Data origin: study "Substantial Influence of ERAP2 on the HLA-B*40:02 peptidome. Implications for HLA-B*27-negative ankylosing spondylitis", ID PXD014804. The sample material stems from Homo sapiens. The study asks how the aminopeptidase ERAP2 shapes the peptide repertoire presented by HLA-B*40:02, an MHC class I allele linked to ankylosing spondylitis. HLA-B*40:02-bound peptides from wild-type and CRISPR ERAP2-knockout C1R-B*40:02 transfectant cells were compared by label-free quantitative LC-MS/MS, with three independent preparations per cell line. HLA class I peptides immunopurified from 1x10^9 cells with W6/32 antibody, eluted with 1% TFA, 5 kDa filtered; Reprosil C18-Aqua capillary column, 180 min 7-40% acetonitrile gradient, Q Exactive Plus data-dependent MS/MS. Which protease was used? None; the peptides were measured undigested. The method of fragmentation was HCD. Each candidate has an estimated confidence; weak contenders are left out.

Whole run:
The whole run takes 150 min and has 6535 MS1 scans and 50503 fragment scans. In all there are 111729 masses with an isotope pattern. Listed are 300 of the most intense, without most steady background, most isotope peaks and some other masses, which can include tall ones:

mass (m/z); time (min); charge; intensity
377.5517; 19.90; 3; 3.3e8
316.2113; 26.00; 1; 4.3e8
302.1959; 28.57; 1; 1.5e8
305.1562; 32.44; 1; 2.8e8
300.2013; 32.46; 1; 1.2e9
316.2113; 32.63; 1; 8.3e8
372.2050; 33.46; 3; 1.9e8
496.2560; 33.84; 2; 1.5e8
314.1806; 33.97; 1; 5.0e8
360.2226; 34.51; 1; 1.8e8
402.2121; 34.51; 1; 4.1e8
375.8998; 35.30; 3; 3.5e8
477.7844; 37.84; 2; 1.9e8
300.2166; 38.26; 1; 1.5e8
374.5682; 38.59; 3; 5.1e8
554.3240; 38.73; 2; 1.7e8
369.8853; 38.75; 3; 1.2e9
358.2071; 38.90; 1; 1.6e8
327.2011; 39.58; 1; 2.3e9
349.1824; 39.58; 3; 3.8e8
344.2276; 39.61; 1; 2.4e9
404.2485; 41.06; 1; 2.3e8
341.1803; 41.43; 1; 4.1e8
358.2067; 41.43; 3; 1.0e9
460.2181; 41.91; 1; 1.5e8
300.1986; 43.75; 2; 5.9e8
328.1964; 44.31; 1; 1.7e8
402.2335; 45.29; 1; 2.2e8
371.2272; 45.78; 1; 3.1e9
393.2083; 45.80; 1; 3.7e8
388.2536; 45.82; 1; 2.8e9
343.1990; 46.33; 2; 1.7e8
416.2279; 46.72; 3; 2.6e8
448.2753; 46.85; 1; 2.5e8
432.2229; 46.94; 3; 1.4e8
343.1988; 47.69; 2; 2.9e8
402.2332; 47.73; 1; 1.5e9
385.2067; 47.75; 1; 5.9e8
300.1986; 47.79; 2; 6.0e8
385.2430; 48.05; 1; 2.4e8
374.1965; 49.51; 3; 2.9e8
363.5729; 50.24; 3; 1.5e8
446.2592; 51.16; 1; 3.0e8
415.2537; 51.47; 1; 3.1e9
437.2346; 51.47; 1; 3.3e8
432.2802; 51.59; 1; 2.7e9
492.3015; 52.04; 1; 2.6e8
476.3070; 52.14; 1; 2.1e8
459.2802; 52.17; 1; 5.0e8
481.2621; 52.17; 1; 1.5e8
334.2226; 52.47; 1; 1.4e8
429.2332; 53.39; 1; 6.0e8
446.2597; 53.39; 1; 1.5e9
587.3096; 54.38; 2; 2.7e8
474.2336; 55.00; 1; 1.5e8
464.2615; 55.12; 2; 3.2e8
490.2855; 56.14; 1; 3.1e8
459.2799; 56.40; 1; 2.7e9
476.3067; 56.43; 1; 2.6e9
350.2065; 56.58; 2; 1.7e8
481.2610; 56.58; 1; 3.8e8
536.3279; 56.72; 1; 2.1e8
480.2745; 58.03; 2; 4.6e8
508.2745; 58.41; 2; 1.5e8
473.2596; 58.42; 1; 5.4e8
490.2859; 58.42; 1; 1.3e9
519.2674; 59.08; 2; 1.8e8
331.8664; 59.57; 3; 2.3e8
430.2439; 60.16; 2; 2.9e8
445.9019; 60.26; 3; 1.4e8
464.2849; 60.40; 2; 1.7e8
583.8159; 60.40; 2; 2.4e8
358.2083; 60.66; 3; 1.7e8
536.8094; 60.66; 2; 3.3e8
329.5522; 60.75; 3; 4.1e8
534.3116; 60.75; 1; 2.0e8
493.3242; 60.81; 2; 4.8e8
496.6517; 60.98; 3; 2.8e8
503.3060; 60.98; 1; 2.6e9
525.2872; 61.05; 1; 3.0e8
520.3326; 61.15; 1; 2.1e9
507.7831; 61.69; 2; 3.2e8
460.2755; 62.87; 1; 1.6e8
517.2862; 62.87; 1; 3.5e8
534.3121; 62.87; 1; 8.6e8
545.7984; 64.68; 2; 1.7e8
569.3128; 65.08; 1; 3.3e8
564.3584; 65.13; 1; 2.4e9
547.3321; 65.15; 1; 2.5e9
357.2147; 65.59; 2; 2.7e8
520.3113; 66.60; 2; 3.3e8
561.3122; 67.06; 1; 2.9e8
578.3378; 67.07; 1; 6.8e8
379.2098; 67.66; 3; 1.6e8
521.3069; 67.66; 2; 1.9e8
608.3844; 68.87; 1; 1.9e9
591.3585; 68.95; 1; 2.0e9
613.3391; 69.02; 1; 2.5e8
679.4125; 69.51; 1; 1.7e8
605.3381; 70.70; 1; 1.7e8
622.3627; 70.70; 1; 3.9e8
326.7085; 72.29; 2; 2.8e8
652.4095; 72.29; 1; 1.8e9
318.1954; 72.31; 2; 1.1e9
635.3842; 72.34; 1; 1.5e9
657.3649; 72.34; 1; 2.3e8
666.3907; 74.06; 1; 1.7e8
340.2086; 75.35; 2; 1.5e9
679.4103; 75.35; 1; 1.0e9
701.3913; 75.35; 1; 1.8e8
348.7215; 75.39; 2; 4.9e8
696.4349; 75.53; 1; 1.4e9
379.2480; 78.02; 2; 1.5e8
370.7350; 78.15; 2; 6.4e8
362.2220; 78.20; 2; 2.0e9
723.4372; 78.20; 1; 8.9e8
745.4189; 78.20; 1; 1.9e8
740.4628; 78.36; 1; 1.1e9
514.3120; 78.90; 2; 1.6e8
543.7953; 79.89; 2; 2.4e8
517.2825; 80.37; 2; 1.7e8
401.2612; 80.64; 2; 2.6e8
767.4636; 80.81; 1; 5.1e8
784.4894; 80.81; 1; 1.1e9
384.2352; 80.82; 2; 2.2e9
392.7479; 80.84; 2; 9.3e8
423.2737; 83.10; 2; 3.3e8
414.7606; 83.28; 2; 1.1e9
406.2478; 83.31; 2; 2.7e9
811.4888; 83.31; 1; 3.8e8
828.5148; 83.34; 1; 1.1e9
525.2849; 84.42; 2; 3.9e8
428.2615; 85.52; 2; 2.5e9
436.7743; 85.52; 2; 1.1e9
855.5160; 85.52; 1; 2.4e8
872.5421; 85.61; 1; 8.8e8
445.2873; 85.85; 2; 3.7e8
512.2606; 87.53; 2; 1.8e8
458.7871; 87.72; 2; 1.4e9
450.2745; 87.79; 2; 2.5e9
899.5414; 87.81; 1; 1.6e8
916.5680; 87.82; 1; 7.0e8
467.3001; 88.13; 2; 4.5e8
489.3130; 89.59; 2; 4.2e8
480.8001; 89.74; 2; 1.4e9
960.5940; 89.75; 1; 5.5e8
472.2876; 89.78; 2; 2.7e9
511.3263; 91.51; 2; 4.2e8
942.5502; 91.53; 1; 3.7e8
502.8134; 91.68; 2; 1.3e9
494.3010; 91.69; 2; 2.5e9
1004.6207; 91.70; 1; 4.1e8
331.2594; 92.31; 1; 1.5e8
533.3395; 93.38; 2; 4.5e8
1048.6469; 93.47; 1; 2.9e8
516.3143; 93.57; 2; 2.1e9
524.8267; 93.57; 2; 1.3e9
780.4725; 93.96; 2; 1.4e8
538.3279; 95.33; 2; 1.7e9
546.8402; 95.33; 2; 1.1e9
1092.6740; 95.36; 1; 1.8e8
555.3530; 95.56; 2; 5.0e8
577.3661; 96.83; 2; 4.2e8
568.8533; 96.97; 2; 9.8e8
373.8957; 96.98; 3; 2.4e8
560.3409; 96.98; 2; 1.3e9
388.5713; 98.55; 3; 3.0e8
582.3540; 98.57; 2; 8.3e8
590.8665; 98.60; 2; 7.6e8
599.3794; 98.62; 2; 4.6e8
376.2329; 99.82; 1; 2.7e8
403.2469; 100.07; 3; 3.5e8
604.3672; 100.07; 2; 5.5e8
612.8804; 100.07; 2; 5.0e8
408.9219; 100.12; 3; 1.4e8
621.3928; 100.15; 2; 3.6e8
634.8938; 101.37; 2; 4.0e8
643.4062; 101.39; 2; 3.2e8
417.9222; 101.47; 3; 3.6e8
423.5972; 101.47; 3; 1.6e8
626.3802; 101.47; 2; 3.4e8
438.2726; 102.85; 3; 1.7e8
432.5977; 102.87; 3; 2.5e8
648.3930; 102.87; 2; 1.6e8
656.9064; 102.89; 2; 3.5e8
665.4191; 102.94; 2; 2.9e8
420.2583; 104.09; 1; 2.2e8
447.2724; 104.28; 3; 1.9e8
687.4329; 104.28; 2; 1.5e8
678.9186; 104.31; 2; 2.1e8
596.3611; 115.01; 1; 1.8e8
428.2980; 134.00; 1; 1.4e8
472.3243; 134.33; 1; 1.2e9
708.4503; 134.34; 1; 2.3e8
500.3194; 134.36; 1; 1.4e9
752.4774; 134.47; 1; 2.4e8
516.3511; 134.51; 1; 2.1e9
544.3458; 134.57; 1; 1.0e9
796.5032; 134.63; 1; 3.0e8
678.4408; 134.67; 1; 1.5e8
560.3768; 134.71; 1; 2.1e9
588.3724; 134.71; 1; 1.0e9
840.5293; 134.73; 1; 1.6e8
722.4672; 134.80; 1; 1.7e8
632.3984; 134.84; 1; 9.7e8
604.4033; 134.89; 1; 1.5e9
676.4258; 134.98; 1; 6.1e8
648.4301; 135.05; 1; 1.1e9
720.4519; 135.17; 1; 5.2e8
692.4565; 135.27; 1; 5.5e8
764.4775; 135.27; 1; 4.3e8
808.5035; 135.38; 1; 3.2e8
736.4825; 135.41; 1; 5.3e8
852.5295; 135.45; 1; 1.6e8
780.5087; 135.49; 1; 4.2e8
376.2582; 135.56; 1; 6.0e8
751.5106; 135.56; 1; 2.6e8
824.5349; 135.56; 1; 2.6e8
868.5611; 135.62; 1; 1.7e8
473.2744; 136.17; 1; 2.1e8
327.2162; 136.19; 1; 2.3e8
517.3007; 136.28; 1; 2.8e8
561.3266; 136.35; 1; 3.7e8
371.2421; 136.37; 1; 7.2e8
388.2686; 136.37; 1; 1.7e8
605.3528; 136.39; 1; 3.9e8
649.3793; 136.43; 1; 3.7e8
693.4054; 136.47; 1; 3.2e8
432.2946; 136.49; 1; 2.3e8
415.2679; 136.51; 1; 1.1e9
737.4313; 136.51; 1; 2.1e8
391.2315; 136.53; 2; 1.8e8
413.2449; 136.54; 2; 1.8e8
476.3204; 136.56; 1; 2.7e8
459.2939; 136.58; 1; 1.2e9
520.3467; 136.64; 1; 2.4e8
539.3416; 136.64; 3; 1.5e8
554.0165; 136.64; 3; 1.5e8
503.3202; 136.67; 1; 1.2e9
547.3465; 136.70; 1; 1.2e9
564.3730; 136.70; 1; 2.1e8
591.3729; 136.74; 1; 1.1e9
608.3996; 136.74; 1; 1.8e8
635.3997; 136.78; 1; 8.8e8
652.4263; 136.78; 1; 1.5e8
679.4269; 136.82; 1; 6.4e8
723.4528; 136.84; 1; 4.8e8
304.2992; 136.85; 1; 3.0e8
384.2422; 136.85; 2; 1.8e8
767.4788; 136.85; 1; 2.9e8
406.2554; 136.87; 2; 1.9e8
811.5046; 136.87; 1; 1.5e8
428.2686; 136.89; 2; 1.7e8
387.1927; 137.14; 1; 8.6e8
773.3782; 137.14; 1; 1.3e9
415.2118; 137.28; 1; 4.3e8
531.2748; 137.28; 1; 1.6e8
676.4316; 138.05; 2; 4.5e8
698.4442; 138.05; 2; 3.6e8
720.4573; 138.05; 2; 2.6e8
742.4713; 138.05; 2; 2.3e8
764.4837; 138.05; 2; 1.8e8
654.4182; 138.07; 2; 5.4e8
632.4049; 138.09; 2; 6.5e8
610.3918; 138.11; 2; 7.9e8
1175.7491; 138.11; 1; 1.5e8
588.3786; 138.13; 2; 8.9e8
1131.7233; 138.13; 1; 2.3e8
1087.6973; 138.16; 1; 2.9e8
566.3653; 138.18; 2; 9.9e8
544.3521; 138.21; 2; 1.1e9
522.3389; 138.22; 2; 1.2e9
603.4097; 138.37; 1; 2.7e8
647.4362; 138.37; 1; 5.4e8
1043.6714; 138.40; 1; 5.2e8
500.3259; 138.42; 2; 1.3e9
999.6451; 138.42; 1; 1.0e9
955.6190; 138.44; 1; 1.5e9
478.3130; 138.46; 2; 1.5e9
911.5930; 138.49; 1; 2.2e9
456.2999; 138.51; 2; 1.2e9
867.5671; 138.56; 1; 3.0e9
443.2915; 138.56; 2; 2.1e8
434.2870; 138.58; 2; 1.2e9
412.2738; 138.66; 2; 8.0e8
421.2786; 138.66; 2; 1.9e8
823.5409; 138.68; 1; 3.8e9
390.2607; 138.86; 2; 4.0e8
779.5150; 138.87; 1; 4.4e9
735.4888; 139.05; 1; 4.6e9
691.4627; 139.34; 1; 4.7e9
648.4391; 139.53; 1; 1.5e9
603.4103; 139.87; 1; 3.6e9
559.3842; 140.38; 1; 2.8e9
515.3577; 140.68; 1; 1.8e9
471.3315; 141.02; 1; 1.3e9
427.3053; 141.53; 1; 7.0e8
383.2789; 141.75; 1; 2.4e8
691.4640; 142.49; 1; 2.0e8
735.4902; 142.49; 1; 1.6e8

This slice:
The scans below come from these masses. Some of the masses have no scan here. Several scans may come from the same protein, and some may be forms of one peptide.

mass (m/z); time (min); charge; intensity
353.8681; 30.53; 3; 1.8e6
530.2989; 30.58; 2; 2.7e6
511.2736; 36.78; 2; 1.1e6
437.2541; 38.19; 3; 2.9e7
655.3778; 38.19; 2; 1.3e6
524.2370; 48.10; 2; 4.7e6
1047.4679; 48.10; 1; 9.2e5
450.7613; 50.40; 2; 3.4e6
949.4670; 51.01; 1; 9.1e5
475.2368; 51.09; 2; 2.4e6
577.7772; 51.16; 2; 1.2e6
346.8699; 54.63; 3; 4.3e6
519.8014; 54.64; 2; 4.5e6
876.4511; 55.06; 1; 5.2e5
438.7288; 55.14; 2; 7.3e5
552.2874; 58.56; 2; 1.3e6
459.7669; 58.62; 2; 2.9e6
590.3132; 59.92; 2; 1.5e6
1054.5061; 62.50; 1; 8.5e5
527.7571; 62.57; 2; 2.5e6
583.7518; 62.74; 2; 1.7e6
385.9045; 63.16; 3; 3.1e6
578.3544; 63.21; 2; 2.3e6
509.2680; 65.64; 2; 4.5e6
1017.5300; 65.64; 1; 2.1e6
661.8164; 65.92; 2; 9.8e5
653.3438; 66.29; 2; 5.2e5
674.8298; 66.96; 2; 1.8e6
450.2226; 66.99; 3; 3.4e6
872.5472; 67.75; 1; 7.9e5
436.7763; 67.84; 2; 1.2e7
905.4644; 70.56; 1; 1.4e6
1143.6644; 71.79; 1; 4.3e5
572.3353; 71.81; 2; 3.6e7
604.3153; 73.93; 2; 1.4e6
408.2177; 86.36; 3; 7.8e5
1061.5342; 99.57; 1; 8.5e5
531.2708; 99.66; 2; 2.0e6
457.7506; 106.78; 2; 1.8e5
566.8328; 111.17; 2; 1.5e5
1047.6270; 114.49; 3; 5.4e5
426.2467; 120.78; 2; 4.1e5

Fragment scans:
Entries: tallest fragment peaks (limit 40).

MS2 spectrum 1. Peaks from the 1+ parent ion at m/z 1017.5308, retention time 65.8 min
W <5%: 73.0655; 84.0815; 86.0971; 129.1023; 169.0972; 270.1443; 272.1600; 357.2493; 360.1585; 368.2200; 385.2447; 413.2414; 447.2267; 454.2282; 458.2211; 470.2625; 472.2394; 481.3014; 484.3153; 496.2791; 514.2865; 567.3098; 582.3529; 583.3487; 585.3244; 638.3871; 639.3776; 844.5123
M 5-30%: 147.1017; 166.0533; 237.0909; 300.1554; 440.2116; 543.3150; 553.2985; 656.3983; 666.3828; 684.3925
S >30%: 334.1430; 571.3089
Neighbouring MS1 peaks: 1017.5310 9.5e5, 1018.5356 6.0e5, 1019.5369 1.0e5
Fragment assignments:
- 166.05: y1 +M[Oxidation]
- 237.09: y2 +A
- 334.14: y3 +P
- 447.23: y4 +I
- 300.16: b3 +AEV
- 413.24: b4 +L
- 514.29: b5 +T
- 571.31: b6 +G
- 684.39: b7 +I
- 270.14: y3-CH4SO
- 496.28: b5-H2O
- 553.30: b6-H2O
- 666.38: b7-H2O
- 272.16: a3
- 385.24: a4
- 543.32: a6
- 656.40: a7
- 169.10: int(PA)
- 86.10: Imm-L/I
Candidate sequences:
* AEVLTGIPAM[Oxidation] [99%]
From: Interleukin-1 receptor-associated kinase-like 2 (IRAK2, O43187)

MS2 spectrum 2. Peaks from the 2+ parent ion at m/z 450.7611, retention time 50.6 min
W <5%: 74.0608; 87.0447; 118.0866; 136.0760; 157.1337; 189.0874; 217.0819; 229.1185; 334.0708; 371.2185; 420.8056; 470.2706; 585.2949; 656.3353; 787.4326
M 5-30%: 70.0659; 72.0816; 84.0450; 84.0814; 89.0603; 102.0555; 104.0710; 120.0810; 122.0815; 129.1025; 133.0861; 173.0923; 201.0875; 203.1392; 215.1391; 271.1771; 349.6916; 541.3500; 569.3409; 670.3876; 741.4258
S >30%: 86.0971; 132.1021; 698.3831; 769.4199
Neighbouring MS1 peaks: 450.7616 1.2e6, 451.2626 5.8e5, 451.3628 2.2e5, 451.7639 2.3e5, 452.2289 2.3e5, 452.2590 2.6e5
Fragment assignments:
- 132.10: y1 +L
- 203.14: y2 +A
- 787.43: y7
- 470.27: b4
- 569.34: b5 +V
- 698.38: b6 +E
- 349.69: b6^2+
- 769.42: b7 +A
- 215.14: a2
- 541.35: a5
- 670.39: a6
- 741.43: a7
- 173.09: int(EA-CO)
- 201.09: int(EA)
- 229.12: int(VE)
- 72.08: Imm-V
- 84.05: Imm-E-H2O
- 86.10: Imm-L/I
- 102.06: Imm-E
Candidate sequences:
* LERAVEAL [98%]
From: Mitotic checkpoint serine/threonine-protein kinase BUB1 beta (BUB1B, O60566)

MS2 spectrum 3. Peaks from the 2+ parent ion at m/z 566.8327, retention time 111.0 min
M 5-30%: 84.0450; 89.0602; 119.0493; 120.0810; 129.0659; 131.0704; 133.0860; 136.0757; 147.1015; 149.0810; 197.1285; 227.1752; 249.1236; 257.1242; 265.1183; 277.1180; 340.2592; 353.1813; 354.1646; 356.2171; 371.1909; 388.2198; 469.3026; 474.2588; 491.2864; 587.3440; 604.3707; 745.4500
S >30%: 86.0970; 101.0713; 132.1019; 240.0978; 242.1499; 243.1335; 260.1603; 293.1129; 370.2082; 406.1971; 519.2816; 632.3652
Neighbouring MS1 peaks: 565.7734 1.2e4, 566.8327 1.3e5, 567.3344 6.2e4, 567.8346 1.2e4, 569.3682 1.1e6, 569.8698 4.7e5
Fragment assignments:
- 132.10: y1 +L
- 260.16: y2 +Q
- 388.22: y3 +Q
- 293.11: b2 +YE
- 406.20: b3 +L
- 519.28: b4 +L
- 632.37: b5 +L
- 745.45: b6 +I
- 242.15: y2-H2O
- 243.13: y2-NH3
- 370.21: y3-H2O
- 371.19: y3-NH3
- 265.12: a2
- 491.29: a4
- 604.37: a5
- 227.18: int(LL)
- 257.12: int(QQ)
- 340.26: int(LLL)
- 356.22: int(ELL)
- 469.30: int(ELLL)
- 84.05: Imm-E-H2O
- 86.10: Imm-L/I
- 101.07: Imm-Q
- 136.08: Imm-Y
Candidate sequences:
* YELLLIQQL [99%]
From: Cyclin-H (CCNH, P51946)

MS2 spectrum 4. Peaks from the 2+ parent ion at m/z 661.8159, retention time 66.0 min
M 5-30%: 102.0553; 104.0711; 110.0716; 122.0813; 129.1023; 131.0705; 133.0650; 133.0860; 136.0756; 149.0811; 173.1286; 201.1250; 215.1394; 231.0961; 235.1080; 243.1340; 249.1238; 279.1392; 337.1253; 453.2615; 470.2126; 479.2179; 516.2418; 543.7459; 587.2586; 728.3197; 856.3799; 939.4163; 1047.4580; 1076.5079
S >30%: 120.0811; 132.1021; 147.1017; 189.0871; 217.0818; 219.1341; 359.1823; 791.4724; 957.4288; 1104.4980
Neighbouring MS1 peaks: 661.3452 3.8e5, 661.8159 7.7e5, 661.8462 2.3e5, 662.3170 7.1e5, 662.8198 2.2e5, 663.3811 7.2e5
Fragment assignments:
- 132.10: y1 +L
- 219.13: y2 +S
- 231.10: b2 +TE
- 516.24: b4 +RE
- 728.32: b6 +PD
- 856.38: b7 +Q
- 957.43: b8 +T
- 479.22: b8^2+
- 1104.50: b9 +F
- 201.13: y2-H2O
- 939.42: b8-H2O
- 470.21: b8-H2O^2+
- 543.75: b9-H2O^2+
- 587.26: b10-H2O^2+
- 1076.51: a9
- 235.11: int(FS)
- 249.12: int(TF)
- 102.06: Imm-E
- 120.08: Imm-F
Candidate sequences:
* TEREPDQTFSL [99%]
From: PITH domain-containing protein 1 (PITHD1, Q9GZP4)

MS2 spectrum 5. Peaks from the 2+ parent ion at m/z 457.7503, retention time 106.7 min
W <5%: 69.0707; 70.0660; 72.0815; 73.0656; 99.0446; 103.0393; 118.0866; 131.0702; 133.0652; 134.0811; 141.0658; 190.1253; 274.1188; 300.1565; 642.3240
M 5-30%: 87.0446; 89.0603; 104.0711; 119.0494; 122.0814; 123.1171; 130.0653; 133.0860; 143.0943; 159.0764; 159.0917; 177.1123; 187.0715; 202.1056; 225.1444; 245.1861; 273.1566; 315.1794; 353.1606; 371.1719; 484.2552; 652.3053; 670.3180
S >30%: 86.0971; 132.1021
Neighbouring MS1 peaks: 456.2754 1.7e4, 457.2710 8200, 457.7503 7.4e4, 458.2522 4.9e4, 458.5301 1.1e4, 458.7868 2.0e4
Fragment assignments:
- 132.10: y1 +L
- 245.19: y2 +I
- 187.07: b2 +GE
- 300.16: b3 +L
- 670.32: b6 +PSW
- 652.31: b6-H2O
- 159.08: a2
- 642.32: a6
- 274.12: int(SW)
- 353.16: int(PSW-H2O)
- 371.17: int(PSW)
- 484.26: int(LPSW)
- 70.07: Imm-P
- 86.10: Imm-L/I
- 159.09: Imm-W
Candidate sequences:
* GELPSWIL [90%]
From: ATP synthase F(0) complex subunit f, mitochondrial (ATP5MF, P56134)

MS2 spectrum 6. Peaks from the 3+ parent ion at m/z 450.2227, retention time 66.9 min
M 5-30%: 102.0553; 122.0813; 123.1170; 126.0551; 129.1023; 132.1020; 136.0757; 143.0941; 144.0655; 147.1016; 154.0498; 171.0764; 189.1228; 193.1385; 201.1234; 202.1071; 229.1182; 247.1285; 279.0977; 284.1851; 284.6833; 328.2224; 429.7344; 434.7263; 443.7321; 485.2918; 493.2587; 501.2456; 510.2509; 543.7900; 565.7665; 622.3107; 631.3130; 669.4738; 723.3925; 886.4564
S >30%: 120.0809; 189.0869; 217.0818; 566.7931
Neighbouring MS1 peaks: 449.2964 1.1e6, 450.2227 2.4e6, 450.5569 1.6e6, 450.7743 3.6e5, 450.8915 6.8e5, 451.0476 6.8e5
Fragment assignments:
- 132.10: y1 +L
- 247.13: y2 +D
- 493.26: y8^2+
- 566.79: y9^2+ +F
- 631.31: y10^2+ +E
- 217.08: b2 +SE
- 229.12: y2-H2O
- 622.31: y10-H2O^2+
- 189.09: a2
- 279.10: int(YD)
- 102.06: Imm-E
- 120.08: Imm-F
- 136.08: Imm-Y
Candidate sequences:
* SEFFRSGKYDL [99%]
From: Alpha-enolase (ENO1, P06733)

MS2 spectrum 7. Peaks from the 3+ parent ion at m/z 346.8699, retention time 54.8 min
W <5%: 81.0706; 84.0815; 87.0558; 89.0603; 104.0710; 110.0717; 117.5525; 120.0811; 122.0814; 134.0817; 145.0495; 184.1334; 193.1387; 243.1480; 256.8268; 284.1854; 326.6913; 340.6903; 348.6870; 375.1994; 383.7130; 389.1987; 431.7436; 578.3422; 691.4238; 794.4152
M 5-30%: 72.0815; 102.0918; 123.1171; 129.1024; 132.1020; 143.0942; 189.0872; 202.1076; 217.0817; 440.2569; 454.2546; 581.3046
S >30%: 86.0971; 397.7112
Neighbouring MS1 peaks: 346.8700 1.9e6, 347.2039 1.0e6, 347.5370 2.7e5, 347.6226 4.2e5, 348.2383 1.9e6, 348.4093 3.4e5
Fragment assignments:
- 132.10: y1 +L
- 217.08: b2 +SE
- 581.30: b5 +KVH
- 340.69: b6^2+ +V
- 794.42: b7 +N
- 397.71: b7^2+
- 454.25: b8^2+ +L
- 389.20: b7-NH3^2+
- 189.09: a2
- 72.08: Imm-V
- 84.08: Imm-K-NH3
- 86.10: Imm-L/I
- 87.06: Imm-N
- 110.07: Imm-H
Candidate sequences:
* SEKVHVNLL [99%]
From: Sestrin-2 (SESN2, P58004) (or a close relative)

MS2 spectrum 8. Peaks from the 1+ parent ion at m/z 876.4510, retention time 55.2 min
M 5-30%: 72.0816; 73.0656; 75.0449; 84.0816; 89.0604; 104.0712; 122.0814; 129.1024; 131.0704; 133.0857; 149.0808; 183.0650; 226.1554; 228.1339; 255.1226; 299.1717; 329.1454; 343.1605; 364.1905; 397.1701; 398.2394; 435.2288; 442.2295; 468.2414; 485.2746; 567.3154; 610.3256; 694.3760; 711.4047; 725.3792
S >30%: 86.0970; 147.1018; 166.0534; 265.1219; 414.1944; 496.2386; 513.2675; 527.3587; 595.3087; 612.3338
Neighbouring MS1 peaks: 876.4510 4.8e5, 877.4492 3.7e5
Fragment assignments:
- 166.05: y1 +M[Oxidation]
- 265.12: y2 +V
- 364.19: y3 +V
- 435.23: y4 +A
- 329.15: b3 +VDN
- 442.23: b4 +L
- 513.27: b5 +A
- 612.33: b6 +V
- 711.40: b7 +V
- 496.24: b5-NH3
- 595.31: b6-NH3
- 694.38: b7-NH3
- 485.27: a5
- 228.13: int(NL)
- 299.17: int(NLA)
- 343.16: int(DNL)
- 398.24: int(NLAV)
- 72.08: Imm-V
- 86.10: Imm-L/I
Candidate sequences:
* VDNLAVVM[Oxidation] [99%]
From: Sestrin-2 (SESN2, P58004)

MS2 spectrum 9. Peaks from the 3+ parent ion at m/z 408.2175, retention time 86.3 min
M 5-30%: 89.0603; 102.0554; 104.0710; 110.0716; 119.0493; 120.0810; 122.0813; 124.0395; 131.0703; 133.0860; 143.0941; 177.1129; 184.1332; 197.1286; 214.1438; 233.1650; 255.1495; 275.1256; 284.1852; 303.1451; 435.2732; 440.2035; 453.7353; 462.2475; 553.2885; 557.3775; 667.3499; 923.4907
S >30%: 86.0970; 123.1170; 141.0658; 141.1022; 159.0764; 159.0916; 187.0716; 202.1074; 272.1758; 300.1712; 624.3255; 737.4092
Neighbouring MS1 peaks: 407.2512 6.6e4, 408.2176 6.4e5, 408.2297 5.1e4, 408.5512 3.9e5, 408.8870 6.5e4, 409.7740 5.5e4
Fragment assignments:
- 303.15: y2 +HF
- 440.20: y3 +H
- 553.29: y4 +I
- 624.33: y5 +A
- 737.41: y6 +L
- 923.49: y7 +W
- 462.25: y7^2+
- 187.07: b2 +GE
- 159.08: a2
- 272.18: int(IW-CO)
- 275.13: int(HH)
- 300.17: int(IW)
- 435.27: int(LAIH)
- 86.10: Imm-L/I
- 102.06: Imm-E
- 110.07: Imm-H
- 120.08: Imm-F
- 159.09: Imm-W
Candidate sequences:
* GEIWLAIHHF [99%]
From: UDP-N-acetylglucosamine--peptide N-acetylglucosaminyltransferase 110 kDa subunit (OGT, O15294)

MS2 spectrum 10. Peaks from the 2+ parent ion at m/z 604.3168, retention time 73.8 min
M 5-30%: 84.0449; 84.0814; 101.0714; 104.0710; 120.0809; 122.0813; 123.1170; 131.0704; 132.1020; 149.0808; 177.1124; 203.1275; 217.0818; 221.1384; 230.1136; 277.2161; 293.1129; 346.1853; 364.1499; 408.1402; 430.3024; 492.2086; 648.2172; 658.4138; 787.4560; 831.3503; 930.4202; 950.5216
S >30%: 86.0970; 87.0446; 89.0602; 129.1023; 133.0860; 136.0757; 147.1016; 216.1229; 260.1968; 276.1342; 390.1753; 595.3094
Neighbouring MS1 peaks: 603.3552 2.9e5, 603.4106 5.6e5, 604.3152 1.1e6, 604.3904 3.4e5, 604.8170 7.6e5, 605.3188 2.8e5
Fragment assignments:
- 132.10: y1 +L
- 260.20: y2 +K
- 430.30: y4 +AV
- 658.41: y6 +DI
- 787.46: y7 +E
- 950.52: y8 +Y
- 648.22: b5-NH3
- 831.35: b7-H2O
- 930.42: b8-H2O
- 101.07: a1
- 230.11: a2
- 595.31: parent-H2O^2+
- 408.14: int(YED)
- 84.04: Imm-E-H2O
- 84.08: Imm-K-NH3
- 86.10: Imm-L/I
- 136.08: Imm-Y
Candidate sequences:
* QEYEDIAVKL [99%]
From: UDP-N-acetylglucosamine--peptide N-acetylglucosaminyltransferase 110 kDa subunit (OGT, O15294)

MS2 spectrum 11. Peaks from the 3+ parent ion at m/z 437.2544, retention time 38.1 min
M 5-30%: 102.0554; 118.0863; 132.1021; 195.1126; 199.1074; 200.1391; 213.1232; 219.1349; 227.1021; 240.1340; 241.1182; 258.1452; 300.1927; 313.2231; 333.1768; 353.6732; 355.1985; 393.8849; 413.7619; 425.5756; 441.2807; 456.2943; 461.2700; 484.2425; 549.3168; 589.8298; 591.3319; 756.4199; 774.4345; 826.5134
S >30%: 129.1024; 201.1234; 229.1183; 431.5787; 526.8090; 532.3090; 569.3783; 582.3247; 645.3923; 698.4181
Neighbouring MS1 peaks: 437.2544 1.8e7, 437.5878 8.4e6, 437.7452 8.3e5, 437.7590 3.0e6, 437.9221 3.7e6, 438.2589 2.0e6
Fragment assignments:
- 132.10: y1 +L
- 300.19: y3 +PA
- 456.29: y4 +R
- 569.38: y5 +I
- 698.42: y6 +E
- 826.51: y7 +K
- 413.76: y7^2+
- 526.81: y9^2+ +PE
- 591.33: y10^2+ +E
- 258.15: b2 +KE
- 355.20: b3 +P
- 484.24: b4 +E
- 589.83: b10^2+
- 582.32: y10-H2O^2+
- 240.13: b2-H2O
- 241.12: b2-NH3
- 431.58: parent-NH3^3+
- 199.11: int(EP-CO)
- 227.10: int(EP)
- 102.06: Imm-E
Candidate sequences:
* KEPEKEIRPAL [99%]
From: Rab GDP dissociation inhibitor beta (GDI2, P50395)

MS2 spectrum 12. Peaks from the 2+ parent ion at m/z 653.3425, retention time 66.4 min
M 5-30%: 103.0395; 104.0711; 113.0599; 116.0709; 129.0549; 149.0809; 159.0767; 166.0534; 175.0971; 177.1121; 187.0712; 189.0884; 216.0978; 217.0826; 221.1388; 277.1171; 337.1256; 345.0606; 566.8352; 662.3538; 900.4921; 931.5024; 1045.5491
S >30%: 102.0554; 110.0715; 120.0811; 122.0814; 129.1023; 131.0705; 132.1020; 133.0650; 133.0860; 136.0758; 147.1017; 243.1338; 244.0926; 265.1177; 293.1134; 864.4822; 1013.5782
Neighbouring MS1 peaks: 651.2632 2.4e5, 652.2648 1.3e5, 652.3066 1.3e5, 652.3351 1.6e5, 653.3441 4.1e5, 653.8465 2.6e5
Fragment assignments:
- 132.10: y1 +L
- 900.49: y7
- 1013.58: y8 +I
- 293.11: b2 +YE
- 931.50: b7
- 1045.55: b8 +N
- 243.13: y2-H2O
- 265.12: a2
- 102.06: Imm-E
- 136.08: Imm-Y
Candidate sequences:
* YEIQRQINEL [99%]
From: Glutamyl-tRNA(Gln) amidotransferase subunit B, mitochondrial (GATB, O75879)

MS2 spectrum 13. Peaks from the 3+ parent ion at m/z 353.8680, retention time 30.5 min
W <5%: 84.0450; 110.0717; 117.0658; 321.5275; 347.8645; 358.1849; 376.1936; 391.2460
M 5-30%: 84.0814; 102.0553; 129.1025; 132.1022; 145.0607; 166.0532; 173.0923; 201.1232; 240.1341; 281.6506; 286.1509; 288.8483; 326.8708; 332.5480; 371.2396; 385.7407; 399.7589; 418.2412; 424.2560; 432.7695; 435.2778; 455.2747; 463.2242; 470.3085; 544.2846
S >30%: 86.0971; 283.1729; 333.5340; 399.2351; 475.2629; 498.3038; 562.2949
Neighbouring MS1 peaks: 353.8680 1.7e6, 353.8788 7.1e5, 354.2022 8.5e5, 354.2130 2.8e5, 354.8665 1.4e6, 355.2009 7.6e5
Fragment assignments:
- 418.24: y4
- 475.26: y5 +G
- 562.29: y6 +S
- 281.65: y6^2+
- 286.15: b2 +RE
- 399.24: b3 +L
- 498.30: b4 +V
- 544.28: y6-H2O
- 371.24: a3
- 470.31: a4
- 347.86: parent-H2O^3+
- 117.07: int(SG-CO)
- 145.06: int(SG)
- 358.18: int(SGGR)
- 84.05: Imm-E-H2O
- 86.10: Imm-L/I
- 102.06: Imm-E
Candidate sequences:
* RELVSGGRSV [99%]
From: DNA replication licensing factor MCM7 (MCM7, P33993)

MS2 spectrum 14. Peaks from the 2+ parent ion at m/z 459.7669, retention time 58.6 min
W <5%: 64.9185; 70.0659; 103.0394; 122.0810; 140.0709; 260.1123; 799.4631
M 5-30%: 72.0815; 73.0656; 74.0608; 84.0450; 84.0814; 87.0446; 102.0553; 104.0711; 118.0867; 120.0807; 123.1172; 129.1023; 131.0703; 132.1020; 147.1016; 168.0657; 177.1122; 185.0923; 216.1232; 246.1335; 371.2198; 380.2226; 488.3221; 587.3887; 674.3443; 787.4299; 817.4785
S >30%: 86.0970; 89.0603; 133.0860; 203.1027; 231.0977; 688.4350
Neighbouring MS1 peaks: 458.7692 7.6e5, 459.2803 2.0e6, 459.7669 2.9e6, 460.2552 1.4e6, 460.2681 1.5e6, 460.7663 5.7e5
Fragment assignments:
- 132.10: y1 +L
- 488.32: y4 +RSI
- 587.39: y5 +V
- 688.44: y6 +T
- 817.48: y7 +E
- 231.10: b2 +TE
- 674.34: b6
- 787.43: b7 +I
- 799.46: y7-H2O
- 74.06: a1
- 203.10: a2
- 72.08: Imm-V
- 84.05: Imm-E-H2O
- 86.10: Imm-L/I
- 102.06: Imm-E
Candidate sequences:
* TETVRSIL [99%]
From: T-complex protein 1 subunit delta (CCT4, P50991)

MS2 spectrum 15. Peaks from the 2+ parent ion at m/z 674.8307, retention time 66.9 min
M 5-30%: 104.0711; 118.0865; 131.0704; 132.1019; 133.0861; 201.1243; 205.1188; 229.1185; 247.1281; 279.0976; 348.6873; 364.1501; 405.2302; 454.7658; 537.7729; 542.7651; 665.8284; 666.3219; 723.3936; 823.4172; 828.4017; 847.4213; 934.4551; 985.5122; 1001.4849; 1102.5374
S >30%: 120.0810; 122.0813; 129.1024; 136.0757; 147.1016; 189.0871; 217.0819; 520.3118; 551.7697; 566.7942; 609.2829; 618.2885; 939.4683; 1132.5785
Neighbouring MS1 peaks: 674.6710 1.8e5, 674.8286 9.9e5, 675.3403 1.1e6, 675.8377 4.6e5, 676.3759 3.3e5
The same neutral mass as scan 6, in a different charge state and at about the same time. Recurring here: scan 6's b2, y1, y2 and y9^2+.
Fragment assignments:
- 132.10: y1 +L
- 247.13: y2 +D
- 985.51: y8
- 1132.58: y9 +F
- 566.79: y9^2+
- 217.08: b2 +SE
- 364.15: b3 +F
- 939.47: b8
- 1102.54: b9 +Y
- 551.77: b9^2+
- 609.28: b10^2+ +D
- 229.12: y2-H2O
- 542.77: b9-H2O^2+
- 189.09: a2
- 665.83: parent-H2O^2+
- 666.32: parent-NH3^2+
- 279.10: int(YD)
- 120.08: Imm-F
- 136.08: Imm-Y
Candidate sequences:
* SEFFRSGKYDL [99%]
From: Alpha-enolase (ENO1, P06733)

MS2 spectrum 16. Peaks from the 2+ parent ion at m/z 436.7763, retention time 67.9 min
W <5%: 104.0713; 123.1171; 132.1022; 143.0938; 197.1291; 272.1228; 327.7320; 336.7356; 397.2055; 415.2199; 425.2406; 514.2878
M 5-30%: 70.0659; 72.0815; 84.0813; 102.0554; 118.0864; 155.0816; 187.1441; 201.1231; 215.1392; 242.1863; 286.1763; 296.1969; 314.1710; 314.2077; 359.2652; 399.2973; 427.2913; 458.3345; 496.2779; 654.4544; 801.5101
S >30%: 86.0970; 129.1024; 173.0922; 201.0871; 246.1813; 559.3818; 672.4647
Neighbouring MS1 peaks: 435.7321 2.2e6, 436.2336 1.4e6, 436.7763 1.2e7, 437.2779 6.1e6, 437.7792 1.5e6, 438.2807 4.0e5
Fragment assignments:
- 118.09: y1 +V
- 246.18: y2 +K
- 359.27: y3 +I
- 458.33: y4 +V
- 559.38: y5 +T
- 672.46: y6 +L
- 336.74: y6^2+
- 801.51: y7 +E
- 201.09: b2 +AE
- 314.17: b3 +L
- 415.22: b4 +T
- 514.29: b5 +V
- 654.45: y6-H2O
- 327.73: y6-H2O^2+
- 397.21: b4-H2O
- 496.28: b5-H2O
- 173.09: a2
- 286.18: a3
- 187.14: int(LT-CO)
- 197.13: int(LT-H2O)
- 201.12: int(TV)
- 215.14: int(LT)
- 242.19: int(IK)
- 296.20: int(LTV-H2O)
- 314.21: int(LTV)
- 427.29: int(LTVI)
- 72.08: Imm-V
- 84.08: Imm-K-NH3
- 86.10: Imm-L/I
- 102.06: Imm-E
Candidate sequences:
* AELTVIKV [99%]
From: Mitotic checkpoint serine/threonine-protein kinase BUB1 beta (BUB1B, O60566)

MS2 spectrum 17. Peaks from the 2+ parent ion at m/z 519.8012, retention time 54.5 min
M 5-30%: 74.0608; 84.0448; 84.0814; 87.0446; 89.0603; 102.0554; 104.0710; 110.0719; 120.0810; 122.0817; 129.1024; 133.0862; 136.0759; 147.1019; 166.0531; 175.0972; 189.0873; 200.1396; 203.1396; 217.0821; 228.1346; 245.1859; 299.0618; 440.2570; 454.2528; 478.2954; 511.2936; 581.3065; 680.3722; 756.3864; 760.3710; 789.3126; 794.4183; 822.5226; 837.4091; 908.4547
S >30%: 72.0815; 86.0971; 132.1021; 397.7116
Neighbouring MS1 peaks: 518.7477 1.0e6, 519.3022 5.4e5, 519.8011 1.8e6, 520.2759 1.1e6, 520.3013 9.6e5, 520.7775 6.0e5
Same neutral mass as scan 7, at another charge and at about the same time. The peaks in common include scan 7's b2, b5, b7, b7^2+, b8^2+ and y1.
Fragment assignments:
- 132.10: y1 +L
- 245.19: y2 +L
- 822.52: y7
- 217.08: b2 +SE
- 581.31: b5 +KVH
- 680.37: b6 +V
- 794.42: b7 +N
- 397.71: b7^2+
- 454.25: b8^2+ +L
- 189.09: a2
- 200.14: int(NL-CO)
- 228.13: int(NL)
- 72.08: Imm-V
- 84.04: Imm-E-H2O
- 84.08: Imm-K-NH3
- 86.10: Imm-L/I
- 102.06: Imm-E
- 110.07: Imm-H
Candidate sequences:
* SEKVHVNLL [99%]
From: Sestrin-2 (SESN2, P58004) (or a close relative)

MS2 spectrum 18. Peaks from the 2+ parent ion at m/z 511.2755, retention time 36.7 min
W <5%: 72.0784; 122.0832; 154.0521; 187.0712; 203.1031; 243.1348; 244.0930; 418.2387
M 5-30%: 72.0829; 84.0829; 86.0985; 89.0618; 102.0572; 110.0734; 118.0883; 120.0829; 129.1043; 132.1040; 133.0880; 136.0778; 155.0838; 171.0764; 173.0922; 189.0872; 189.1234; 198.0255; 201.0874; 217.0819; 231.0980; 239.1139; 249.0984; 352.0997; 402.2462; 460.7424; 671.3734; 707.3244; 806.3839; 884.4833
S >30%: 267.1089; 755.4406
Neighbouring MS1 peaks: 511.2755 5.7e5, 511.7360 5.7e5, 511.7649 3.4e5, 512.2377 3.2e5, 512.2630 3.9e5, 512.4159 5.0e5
Fragment assignments:
- 132.10: y1 +L
- 755.44: y7
- 884.48: y8 +E
- 267.11: b2 +HE
- 249.10: b2-H2O
- 239.11: a2
- 72.08: Imm-V
- 86.10: Imm-L/I
- 110.07: Imm-H
Candidate sequences:
* HEPVSPRSL [90%]
From: WW domain-containing adapter protein with coiled-coil (WAC, Q9BTA9)

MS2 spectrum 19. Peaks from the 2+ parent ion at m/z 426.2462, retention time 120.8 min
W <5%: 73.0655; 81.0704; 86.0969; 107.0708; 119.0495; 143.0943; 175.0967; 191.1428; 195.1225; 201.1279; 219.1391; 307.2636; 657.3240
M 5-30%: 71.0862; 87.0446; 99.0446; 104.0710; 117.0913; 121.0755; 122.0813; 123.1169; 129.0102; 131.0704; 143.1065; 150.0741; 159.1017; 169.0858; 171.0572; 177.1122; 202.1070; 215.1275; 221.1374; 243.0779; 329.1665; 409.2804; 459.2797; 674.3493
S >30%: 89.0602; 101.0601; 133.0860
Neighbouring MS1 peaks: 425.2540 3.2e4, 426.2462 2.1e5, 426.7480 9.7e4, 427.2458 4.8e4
Fragment assignments: nothing assigned
Candidate sequences: no confident match

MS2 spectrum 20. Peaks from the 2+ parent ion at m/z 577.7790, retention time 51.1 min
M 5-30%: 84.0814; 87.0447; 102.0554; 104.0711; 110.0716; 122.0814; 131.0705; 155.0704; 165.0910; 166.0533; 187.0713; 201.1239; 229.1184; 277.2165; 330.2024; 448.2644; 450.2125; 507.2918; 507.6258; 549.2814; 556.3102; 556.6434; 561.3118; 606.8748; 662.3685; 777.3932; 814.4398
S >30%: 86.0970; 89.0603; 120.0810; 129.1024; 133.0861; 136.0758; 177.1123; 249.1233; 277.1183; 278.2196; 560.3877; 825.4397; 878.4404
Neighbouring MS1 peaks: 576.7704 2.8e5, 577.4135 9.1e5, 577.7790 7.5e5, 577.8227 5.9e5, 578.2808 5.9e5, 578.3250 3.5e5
Fragment assignments:
- 166.05: y1 +M[Oxidation]
- 450.21: y3 +QR
- 549.28: y4 +V
- 662.37: y5 +I
- 777.39: y6 +D
- 878.44: y7 +T
- 277.12: b2 +FE
- 814.44: y7-CH4SO
- 249.12: a2
- 86.10: Imm-L/I
- 102.06: Imm-E
- 120.08: Imm-F
Candidate sequences:
* FETDIVQRM[Oxidation] [99%]
From: A-kinase anchor protein 9 (AKAP9, Q99996)

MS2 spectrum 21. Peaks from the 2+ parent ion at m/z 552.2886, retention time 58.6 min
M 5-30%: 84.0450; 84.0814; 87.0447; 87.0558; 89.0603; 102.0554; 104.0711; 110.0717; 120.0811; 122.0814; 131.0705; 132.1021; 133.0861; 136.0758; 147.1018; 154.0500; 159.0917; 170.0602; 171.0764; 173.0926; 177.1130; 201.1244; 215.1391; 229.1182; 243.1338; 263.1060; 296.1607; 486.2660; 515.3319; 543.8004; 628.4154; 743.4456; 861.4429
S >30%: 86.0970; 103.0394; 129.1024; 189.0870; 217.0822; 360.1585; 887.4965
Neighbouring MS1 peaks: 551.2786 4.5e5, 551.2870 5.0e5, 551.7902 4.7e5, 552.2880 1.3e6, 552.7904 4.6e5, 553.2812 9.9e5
Fragment assignments:
- 132.10: y1 +L
- 515.33: y4 +QRV
- 628.42: y5 +I
- 743.45: y6 +D
- 887.50: y8 +GS
- 217.08: b2 +SE
- 189.09: a2
- 84.05: Imm-E-H2O
- 86.10: Imm-L/I
- 102.06: Imm-E
Candidate sequences:
* SEGSDIQRVL [99%]
From: Probable ATP-dependent RNA helicase DDX60-like (DDX60L, Q5H9U9)

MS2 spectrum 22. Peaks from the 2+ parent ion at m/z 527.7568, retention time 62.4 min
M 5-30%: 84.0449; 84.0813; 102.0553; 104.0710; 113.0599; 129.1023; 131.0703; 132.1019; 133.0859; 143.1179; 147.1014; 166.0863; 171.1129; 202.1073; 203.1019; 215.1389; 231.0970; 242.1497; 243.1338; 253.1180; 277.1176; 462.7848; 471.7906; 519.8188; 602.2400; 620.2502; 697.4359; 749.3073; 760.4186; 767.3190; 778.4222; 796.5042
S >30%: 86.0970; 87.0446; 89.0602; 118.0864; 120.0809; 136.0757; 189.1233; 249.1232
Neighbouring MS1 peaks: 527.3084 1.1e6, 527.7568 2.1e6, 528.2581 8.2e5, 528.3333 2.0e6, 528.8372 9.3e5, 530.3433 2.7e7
Fragment assignments:
- 118.09: y1 +V
- 189.12: y2 +A
- 231.10: b2 +TE
- 620.25: b6
- 767.32: b7 +F
- 171.11: y2-H2O
- 602.24: b6-H2O
- 749.31: b7-H2O
- 203.10: a2
- 84.04: Imm-E-H2O
- 102.06: Imm-E
- 120.08: Imm-F
Candidate sequences:
* TESSQSFVAV [99%]
From: E3 ubiquitin-protein ligase Praja-2 (PJA2, O43164)

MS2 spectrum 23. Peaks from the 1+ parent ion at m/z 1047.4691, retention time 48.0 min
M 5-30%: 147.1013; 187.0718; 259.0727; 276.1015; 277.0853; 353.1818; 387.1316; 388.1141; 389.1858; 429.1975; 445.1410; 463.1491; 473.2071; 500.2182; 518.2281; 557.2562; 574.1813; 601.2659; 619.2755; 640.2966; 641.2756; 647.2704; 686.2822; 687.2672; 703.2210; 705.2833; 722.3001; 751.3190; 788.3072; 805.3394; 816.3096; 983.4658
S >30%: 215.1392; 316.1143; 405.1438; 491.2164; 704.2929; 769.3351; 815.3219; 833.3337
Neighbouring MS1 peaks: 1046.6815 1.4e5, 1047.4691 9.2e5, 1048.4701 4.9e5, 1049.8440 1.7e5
Fragment assignments:
- 215.14: y2 +PV
- 491.22: y4 +M[Oxidation]E
- 619.28: y5 +Q
- 187.07: b2 +GE
- 316.11: b3 +E
- 429.20: b4 +L
- 557.26: b5 +Q
- 704.29: b6 +M[Oxidation]
- 833.33: b7 +E
- 473.21: y4-H2O
- 601.27: y5-H2O
- 640.30: b6-CH4SO
- 686.28: b6-H2O
- 687.27: b6-NH3
- 769.34: b7-CH4SO
- 815.32: b7-H2O
- 816.31: b7-NH3
- 805.34: a7
- 983.47: parent-CH4SO
- 259.07: int(M[Oxidation]E-H2O)
- 276.10: int(QM[Oxidation])
- 277.09: int(M[Oxidation]E)
- 387.13: int(QM[Oxidation]E-H2O)
- 389.19: int(LQM[Oxidation])
- 405.14: int(QM[Oxidation]E)
- 518.23: int(ELQM[Oxidation])
Candidate sequences:
* GEELQM[Oxidation]EPV [99%]
From: Prenylated Rab acceptor protein 1 (RABAC1, Q9UI14)

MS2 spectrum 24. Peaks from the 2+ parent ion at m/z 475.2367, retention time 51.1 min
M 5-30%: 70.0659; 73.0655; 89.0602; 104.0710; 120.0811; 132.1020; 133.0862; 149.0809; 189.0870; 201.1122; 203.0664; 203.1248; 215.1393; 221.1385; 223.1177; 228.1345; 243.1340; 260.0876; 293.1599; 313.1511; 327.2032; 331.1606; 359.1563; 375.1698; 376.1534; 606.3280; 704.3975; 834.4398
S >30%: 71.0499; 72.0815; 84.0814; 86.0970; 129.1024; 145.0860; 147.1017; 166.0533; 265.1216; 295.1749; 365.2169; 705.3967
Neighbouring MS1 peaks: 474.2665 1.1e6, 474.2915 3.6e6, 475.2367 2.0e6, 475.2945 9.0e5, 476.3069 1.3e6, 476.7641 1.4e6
Fragment assignments:
- 166.05: y1 +M[Oxidation]
- 265.12: y2 +V
- 203.07: b2 +SD
- 260.09: b3 +G
- 359.16: b4 +V
- 375.17: y3-H2O
- 376.15: y3-NH3
- 331.16: a4
- 327.20: int(VVQ)
- 72.08: Imm-V
Candidate sequences:
* SDGVVVQVM[Oxidation] [99%]
From: Ras GTPase-activating protein-binding protein 2 (G3BP2, Q9UN86)

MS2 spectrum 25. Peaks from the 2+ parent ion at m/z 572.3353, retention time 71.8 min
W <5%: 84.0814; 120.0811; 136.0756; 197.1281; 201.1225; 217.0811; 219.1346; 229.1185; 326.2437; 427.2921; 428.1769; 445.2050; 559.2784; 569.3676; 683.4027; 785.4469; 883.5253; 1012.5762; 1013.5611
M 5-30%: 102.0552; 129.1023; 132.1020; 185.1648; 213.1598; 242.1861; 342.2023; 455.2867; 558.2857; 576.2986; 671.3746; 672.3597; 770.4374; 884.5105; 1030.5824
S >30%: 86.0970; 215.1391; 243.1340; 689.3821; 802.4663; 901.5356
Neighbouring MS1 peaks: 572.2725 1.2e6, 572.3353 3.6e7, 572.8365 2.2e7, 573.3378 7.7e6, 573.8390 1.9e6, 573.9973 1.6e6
Fragment assignments:
- 132.10: y1 +L
- 219.13: y2 +S
- 576.30: y5 +KDN
- 689.38: y6 +I
- 802.47: y7 +I
- 901.54: y8 +V
- 1030.58: y9 +E
- 243.13: b2 +LE
- 342.20: b3 +V
- 455.29: b4 +I
- 1012.58: b9
- 201.12: y2-H2O
- 558.29: y5-H2O
- 671.37: y6-H2O
- 672.36: y6-NH3
- 785.45: y7-NH3
- 883.53: y8-H2O
- 884.51: y8-NH3
- 1013.56: y9-NH3
- 215.14: a2
- 427.29: a4
- 185.16: int(VI-CO)
- 213.16: int(VI)
- 229.12: int(EV)
- 242.19: int(IK)
- 326.24: int(VII)
- 445.21: int(KDNS)
- 84.08: Imm-K-NH3
- 86.10: Imm-L/I
- 102.06: Imm-E
Candidate sequences:
* LEVIIKDNSL [99%]
From: Cyclin-dependent kinase 7 (CDK7, P50613)

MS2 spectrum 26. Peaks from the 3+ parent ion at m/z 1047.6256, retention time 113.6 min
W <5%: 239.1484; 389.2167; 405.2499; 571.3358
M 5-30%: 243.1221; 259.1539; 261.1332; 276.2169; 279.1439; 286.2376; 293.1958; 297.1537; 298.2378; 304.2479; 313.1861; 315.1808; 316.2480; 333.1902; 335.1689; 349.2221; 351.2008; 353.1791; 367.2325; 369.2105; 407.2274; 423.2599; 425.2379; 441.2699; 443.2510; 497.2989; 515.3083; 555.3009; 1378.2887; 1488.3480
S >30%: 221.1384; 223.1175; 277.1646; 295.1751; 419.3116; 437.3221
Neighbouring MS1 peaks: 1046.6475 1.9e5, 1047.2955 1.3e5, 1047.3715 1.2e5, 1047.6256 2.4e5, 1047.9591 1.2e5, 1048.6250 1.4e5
Fragment assignments: nothing assigned
Candidate sequences: no reliable match

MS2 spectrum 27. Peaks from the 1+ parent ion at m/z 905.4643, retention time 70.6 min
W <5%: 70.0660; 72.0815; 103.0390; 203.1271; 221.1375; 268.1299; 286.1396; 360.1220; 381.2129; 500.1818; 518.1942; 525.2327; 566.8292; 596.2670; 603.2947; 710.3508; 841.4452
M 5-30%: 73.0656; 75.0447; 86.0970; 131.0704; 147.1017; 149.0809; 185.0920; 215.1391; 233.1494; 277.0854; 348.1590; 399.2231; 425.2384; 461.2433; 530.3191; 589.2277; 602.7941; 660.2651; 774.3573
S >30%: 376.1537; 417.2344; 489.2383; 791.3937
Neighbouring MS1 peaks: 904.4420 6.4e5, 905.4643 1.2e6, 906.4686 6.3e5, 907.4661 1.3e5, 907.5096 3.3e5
Fragment assignments:
- 233.15: y2 +TL
- 417.23: y4 +PS
- 530.32: y5 +I
- 277.09: b2 +M[Oxidation]E
- 376.15: b3 +V
- 489.24: b4 +I
- 215.14: y2-H2O
- 399.22: y4-H2O
- 425.24: b4-CH4SO
- 348.16: a3
- 461.24: a4
- 185.09: int(PS)
- 268.13: int(PST-H2O)
- 286.14: int(PST)
- 70.07: Imm-P
- 72.08: Imm-V
- 86.10: Imm-L/I
Candidate sequences:
* M[Oxidation]EVIPSTL [99%]
From: T-complex protein 1 subunit delta (CCT4, P50991)

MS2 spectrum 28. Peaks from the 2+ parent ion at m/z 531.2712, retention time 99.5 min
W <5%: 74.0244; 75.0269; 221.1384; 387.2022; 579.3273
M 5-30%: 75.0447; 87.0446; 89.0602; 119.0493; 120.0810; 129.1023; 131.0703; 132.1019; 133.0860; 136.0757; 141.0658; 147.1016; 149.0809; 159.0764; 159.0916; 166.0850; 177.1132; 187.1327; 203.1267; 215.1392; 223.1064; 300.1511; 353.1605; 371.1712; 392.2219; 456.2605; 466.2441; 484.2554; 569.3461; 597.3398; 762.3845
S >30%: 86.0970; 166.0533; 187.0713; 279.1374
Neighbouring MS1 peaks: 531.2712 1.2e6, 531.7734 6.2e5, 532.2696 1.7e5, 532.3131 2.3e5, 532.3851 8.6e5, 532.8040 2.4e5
Against scan 5, this peptide measures about 147.04 Da heavier. The peaks in common include scan 5's b2. Moved by the same mass: scan 5's y1 to 279.14 (y2 here), y2 to 392.22 (y3 here).
Fragment assignments:
- 166.05: y1 +M[Oxidation]
- 279.14: y2 +L
- 392.22: y3 +I
- 762.38: y6 +PSW
- 187.07: b2 +GE
- 215.14: y2-CH4SO
- 159.08: a2
- 353.16: int(PSW-H2O)
- 371.17: int(PSW)
- 387.20: int(SWI)
- 484.26: int(LPSW)
- 597.34: int(PSWIL)
- 86.10: Imm-L/I
- 159.09: Imm-W
Candidate sequences:
* GELPSWILM[Oxidation] [99%]
From: ATP synthase F(0) complex subunit f, mitochondrial (ATP5MF, P56134)

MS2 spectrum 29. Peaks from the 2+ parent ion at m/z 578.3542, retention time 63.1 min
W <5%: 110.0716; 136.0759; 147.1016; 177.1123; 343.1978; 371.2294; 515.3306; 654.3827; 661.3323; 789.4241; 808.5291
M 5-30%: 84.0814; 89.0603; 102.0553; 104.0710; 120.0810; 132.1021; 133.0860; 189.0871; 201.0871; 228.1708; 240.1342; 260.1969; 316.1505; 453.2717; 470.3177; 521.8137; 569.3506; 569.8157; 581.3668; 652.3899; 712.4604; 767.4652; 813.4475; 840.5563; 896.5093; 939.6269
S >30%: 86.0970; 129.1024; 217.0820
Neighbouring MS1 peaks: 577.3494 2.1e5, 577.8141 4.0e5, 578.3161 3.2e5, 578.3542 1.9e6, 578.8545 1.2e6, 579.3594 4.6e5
Fragment assignments:
- 132.10: y1 +L
- 260.20: y2 +K
- 712.46: y6
- 840.56: y7 +K
- 939.63: y8 +V
- 470.32: y8^2+
- 217.08: b2 +SE
- 316.15: b3 +V
- 654.38: b6 +KPI
- 767.47: b7 +L
- 896.51: b8 +E
- 371.23: y3-H2O
- 189.09: a2
- 569.35: parent-H2O^2+
- 228.17: int(VK)
- 453.27: int(PILE)
- 581.37: int(PILEK)
- 84.08: Imm-K-NH3
- 86.10: Imm-L/I
- 102.06: Imm-E
Candidate sequences:
* SEVKPILEKL [99%]
From: Serine/threonine-protein phosphatase 2A 65 kDa regulatory subunit A alpha isoform (PPP2R1A, P30153)

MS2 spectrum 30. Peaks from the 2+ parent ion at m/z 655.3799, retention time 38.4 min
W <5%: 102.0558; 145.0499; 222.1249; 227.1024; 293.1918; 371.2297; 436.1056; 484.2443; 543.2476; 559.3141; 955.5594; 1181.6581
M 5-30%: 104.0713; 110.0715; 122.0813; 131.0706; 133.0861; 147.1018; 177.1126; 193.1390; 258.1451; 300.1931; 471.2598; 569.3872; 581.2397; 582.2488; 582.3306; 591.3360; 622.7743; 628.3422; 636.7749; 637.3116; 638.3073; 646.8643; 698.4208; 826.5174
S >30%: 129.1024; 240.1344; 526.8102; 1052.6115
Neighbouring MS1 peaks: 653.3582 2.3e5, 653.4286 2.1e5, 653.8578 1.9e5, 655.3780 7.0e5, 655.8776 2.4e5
The same neutral mass as scan 11, at another charge and at about the same time. The peaks in common include scan 11's b2, b4, y3, y6, y7, y9^2+ and y10^2+.
Fragment assignments:
- 300.19: y3 +PAL
- 698.42: y6 +EIR
- 826.52: y7 +K
- 955.56: y8 +E
- 1052.61: y9 +P
- 526.81: y9^2+
- 1181.66: y10 +E
- 591.34: y10^2+
- 258.15: b2 +KE
- 484.24: b4 +PE
- 582.33: y10-H2O^2+
- 240.13: b2-H2O
- 646.86: parent-NH3^2+
- 227.10: int(EP)
- 371.23: int(KEI)
- 102.06: Imm-E
Candidate sequences:
* KEPEKEIRPAL [99%]
From: Rab GDP dissociation inhibitor beta (GDI2, P50395)

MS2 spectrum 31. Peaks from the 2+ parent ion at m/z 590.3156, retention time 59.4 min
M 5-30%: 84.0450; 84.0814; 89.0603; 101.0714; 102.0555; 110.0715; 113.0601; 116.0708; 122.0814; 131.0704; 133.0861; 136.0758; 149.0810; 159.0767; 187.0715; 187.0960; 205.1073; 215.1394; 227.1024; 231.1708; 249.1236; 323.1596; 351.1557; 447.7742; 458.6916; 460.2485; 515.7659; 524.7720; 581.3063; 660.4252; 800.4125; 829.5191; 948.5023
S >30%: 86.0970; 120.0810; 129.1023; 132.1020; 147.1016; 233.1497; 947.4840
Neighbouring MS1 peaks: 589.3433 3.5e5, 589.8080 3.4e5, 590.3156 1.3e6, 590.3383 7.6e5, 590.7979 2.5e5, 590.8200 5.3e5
Fragment assignments:
- 132.10: y1 +L
- 233.15: y2 +T
- 800.41: b7
- 947.48: b8 +F
- 524.77: b9^2+ +T
- 215.14: y2-H2O
- 515.77: b9-H2O^2+
- 581.31: parent-H2O^2+
- 84.05: Imm-E-H2O
- 84.08: Imm-K-NH3
- 86.10: Imm-L/I
- 102.06: Imm-E
- 120.08: Imm-F
Candidate sequences:
* KEKEGEVFTL [90%]
From: Centrosomal protein of 290 kDa (CEP290, O15078)

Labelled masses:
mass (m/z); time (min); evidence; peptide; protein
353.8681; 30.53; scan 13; RELVSGGRSV; MCM7
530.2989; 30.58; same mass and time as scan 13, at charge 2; RELVSGGRSV; MCM7
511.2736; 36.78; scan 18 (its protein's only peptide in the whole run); HEPVSPRSL; WAC (rests on one peptide)
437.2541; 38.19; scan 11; KEPEKEIRPAL; GDI2
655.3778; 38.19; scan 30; KEPEKEIRPAL; GDI2
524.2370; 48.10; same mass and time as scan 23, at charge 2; GEELQM[Oxidation]EPV; RABAC1
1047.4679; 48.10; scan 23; GEELQM[Oxidation]EPV; RABAC1
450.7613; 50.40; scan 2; LERAVEAL; BUB1B
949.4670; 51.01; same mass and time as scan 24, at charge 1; SDGVVVQVM[Oxidation]; G3BP2
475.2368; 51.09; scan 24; SDGVVVQVM[Oxidation]; G3BP2
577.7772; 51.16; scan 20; FETDIVQRM[Oxidation]; AKAP9
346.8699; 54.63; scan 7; SEKVHVNLL; SESN2 (or a close relative)
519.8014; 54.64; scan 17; SEKVHVNLL; SESN2 (or a close relative)
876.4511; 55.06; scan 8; VDNLAVVM[Oxidation]; SESN2
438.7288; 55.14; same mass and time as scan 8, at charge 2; VDNLAVVM[Oxidation]; SESN2
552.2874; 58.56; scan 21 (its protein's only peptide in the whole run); SEGSDIQRVL; DDX60L (rests on one peptide)
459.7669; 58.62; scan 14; TETVRSIL; CCT4
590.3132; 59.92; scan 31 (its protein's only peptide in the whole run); KEKEGEVFTL; CEP290 (rests on one peptide)
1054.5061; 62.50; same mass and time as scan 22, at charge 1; TESSQSFVAV; PJA2
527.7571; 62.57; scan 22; TESSQSFVAV; PJA2
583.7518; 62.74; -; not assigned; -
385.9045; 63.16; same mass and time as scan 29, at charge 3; SEVKPILEKL; PPP2R1A
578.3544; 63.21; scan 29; SEVKPILEKL; PPP2R1A
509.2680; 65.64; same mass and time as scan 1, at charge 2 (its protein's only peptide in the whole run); AEVLTGIPAM[Oxidation]; IRAK2 (rests on one peptide)
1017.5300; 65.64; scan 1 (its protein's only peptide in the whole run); AEVLTGIPAM[Oxidation]; IRAK2 (rests on one peptide)
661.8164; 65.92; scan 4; TEREPDQTFSL; PITHD1
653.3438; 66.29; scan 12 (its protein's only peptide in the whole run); YEIQRQINEL; GATB (rests on one peptide)
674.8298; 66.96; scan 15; SEFFRSGKYDL; ENO1
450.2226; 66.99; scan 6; SEFFRSGKYDL; ENO1
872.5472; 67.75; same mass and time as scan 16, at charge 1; AELTVIKV; BUB1B
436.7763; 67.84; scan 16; AELTVIKV; BUB1B
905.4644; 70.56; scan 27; M[Oxidation]EVIPSTL; CCT4
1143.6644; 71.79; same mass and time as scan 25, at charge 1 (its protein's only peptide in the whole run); LEVIIKDNSL; CDK7 (rests on one peptide)
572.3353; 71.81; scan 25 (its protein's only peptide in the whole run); LEVIIKDNSL; CDK7 (rests on one peptide)
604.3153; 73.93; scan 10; QEYEDIAVKL; OGT
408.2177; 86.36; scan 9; GEIWLAIHHF; OGT
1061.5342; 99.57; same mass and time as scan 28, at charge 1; GELPSWILM[Oxidation]; ATP5MF
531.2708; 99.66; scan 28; GELPSWILM[Oxidation]; ATP5MF
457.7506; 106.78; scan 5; GELPSWIL; ATP5MF
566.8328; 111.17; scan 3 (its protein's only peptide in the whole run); YELLLIQQL; CCNH (rests on one peptide)
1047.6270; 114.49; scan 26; not assigned; -
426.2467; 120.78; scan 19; not assigned; -

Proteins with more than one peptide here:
- Scans 2 and 16: 2 peptides of Mitotic checkpoint serine/threonine-protein kinase BUB1 beta (BUB1B, O60566). These scans cover residues 102-109 and 789-796 of its 1050 residues.
- Scans 5 and 28: 2 peptides of ATP synthase F(0) complex subunit f, mitochondrial (ATP5MF, P56134). These scans cover residues 24-32 of its 94 residues.
- Scans 7, 8 and 17: 2 peptides of Sestrin-2 (SESN2, P58004). These scans cover residues 76-83 and 450-458 of its 480 residues. 1 of the peptides could also come from a close relative.
- Scans 9 and 10: 2 peptides of UDP-N-acetylglucosamine--peptide N-acetylglucosaminyltransferase 110 kDa subunit (OGT, O15294). These scans cover residues 205-214 and 974-983 of its 1046 residues.
- Scans 14 and 27: 2 peptides of T-complex protein 1 subunit delta (CCT4, P50991). These scans cover residues 458-465 and 523-530 of its 539 residues.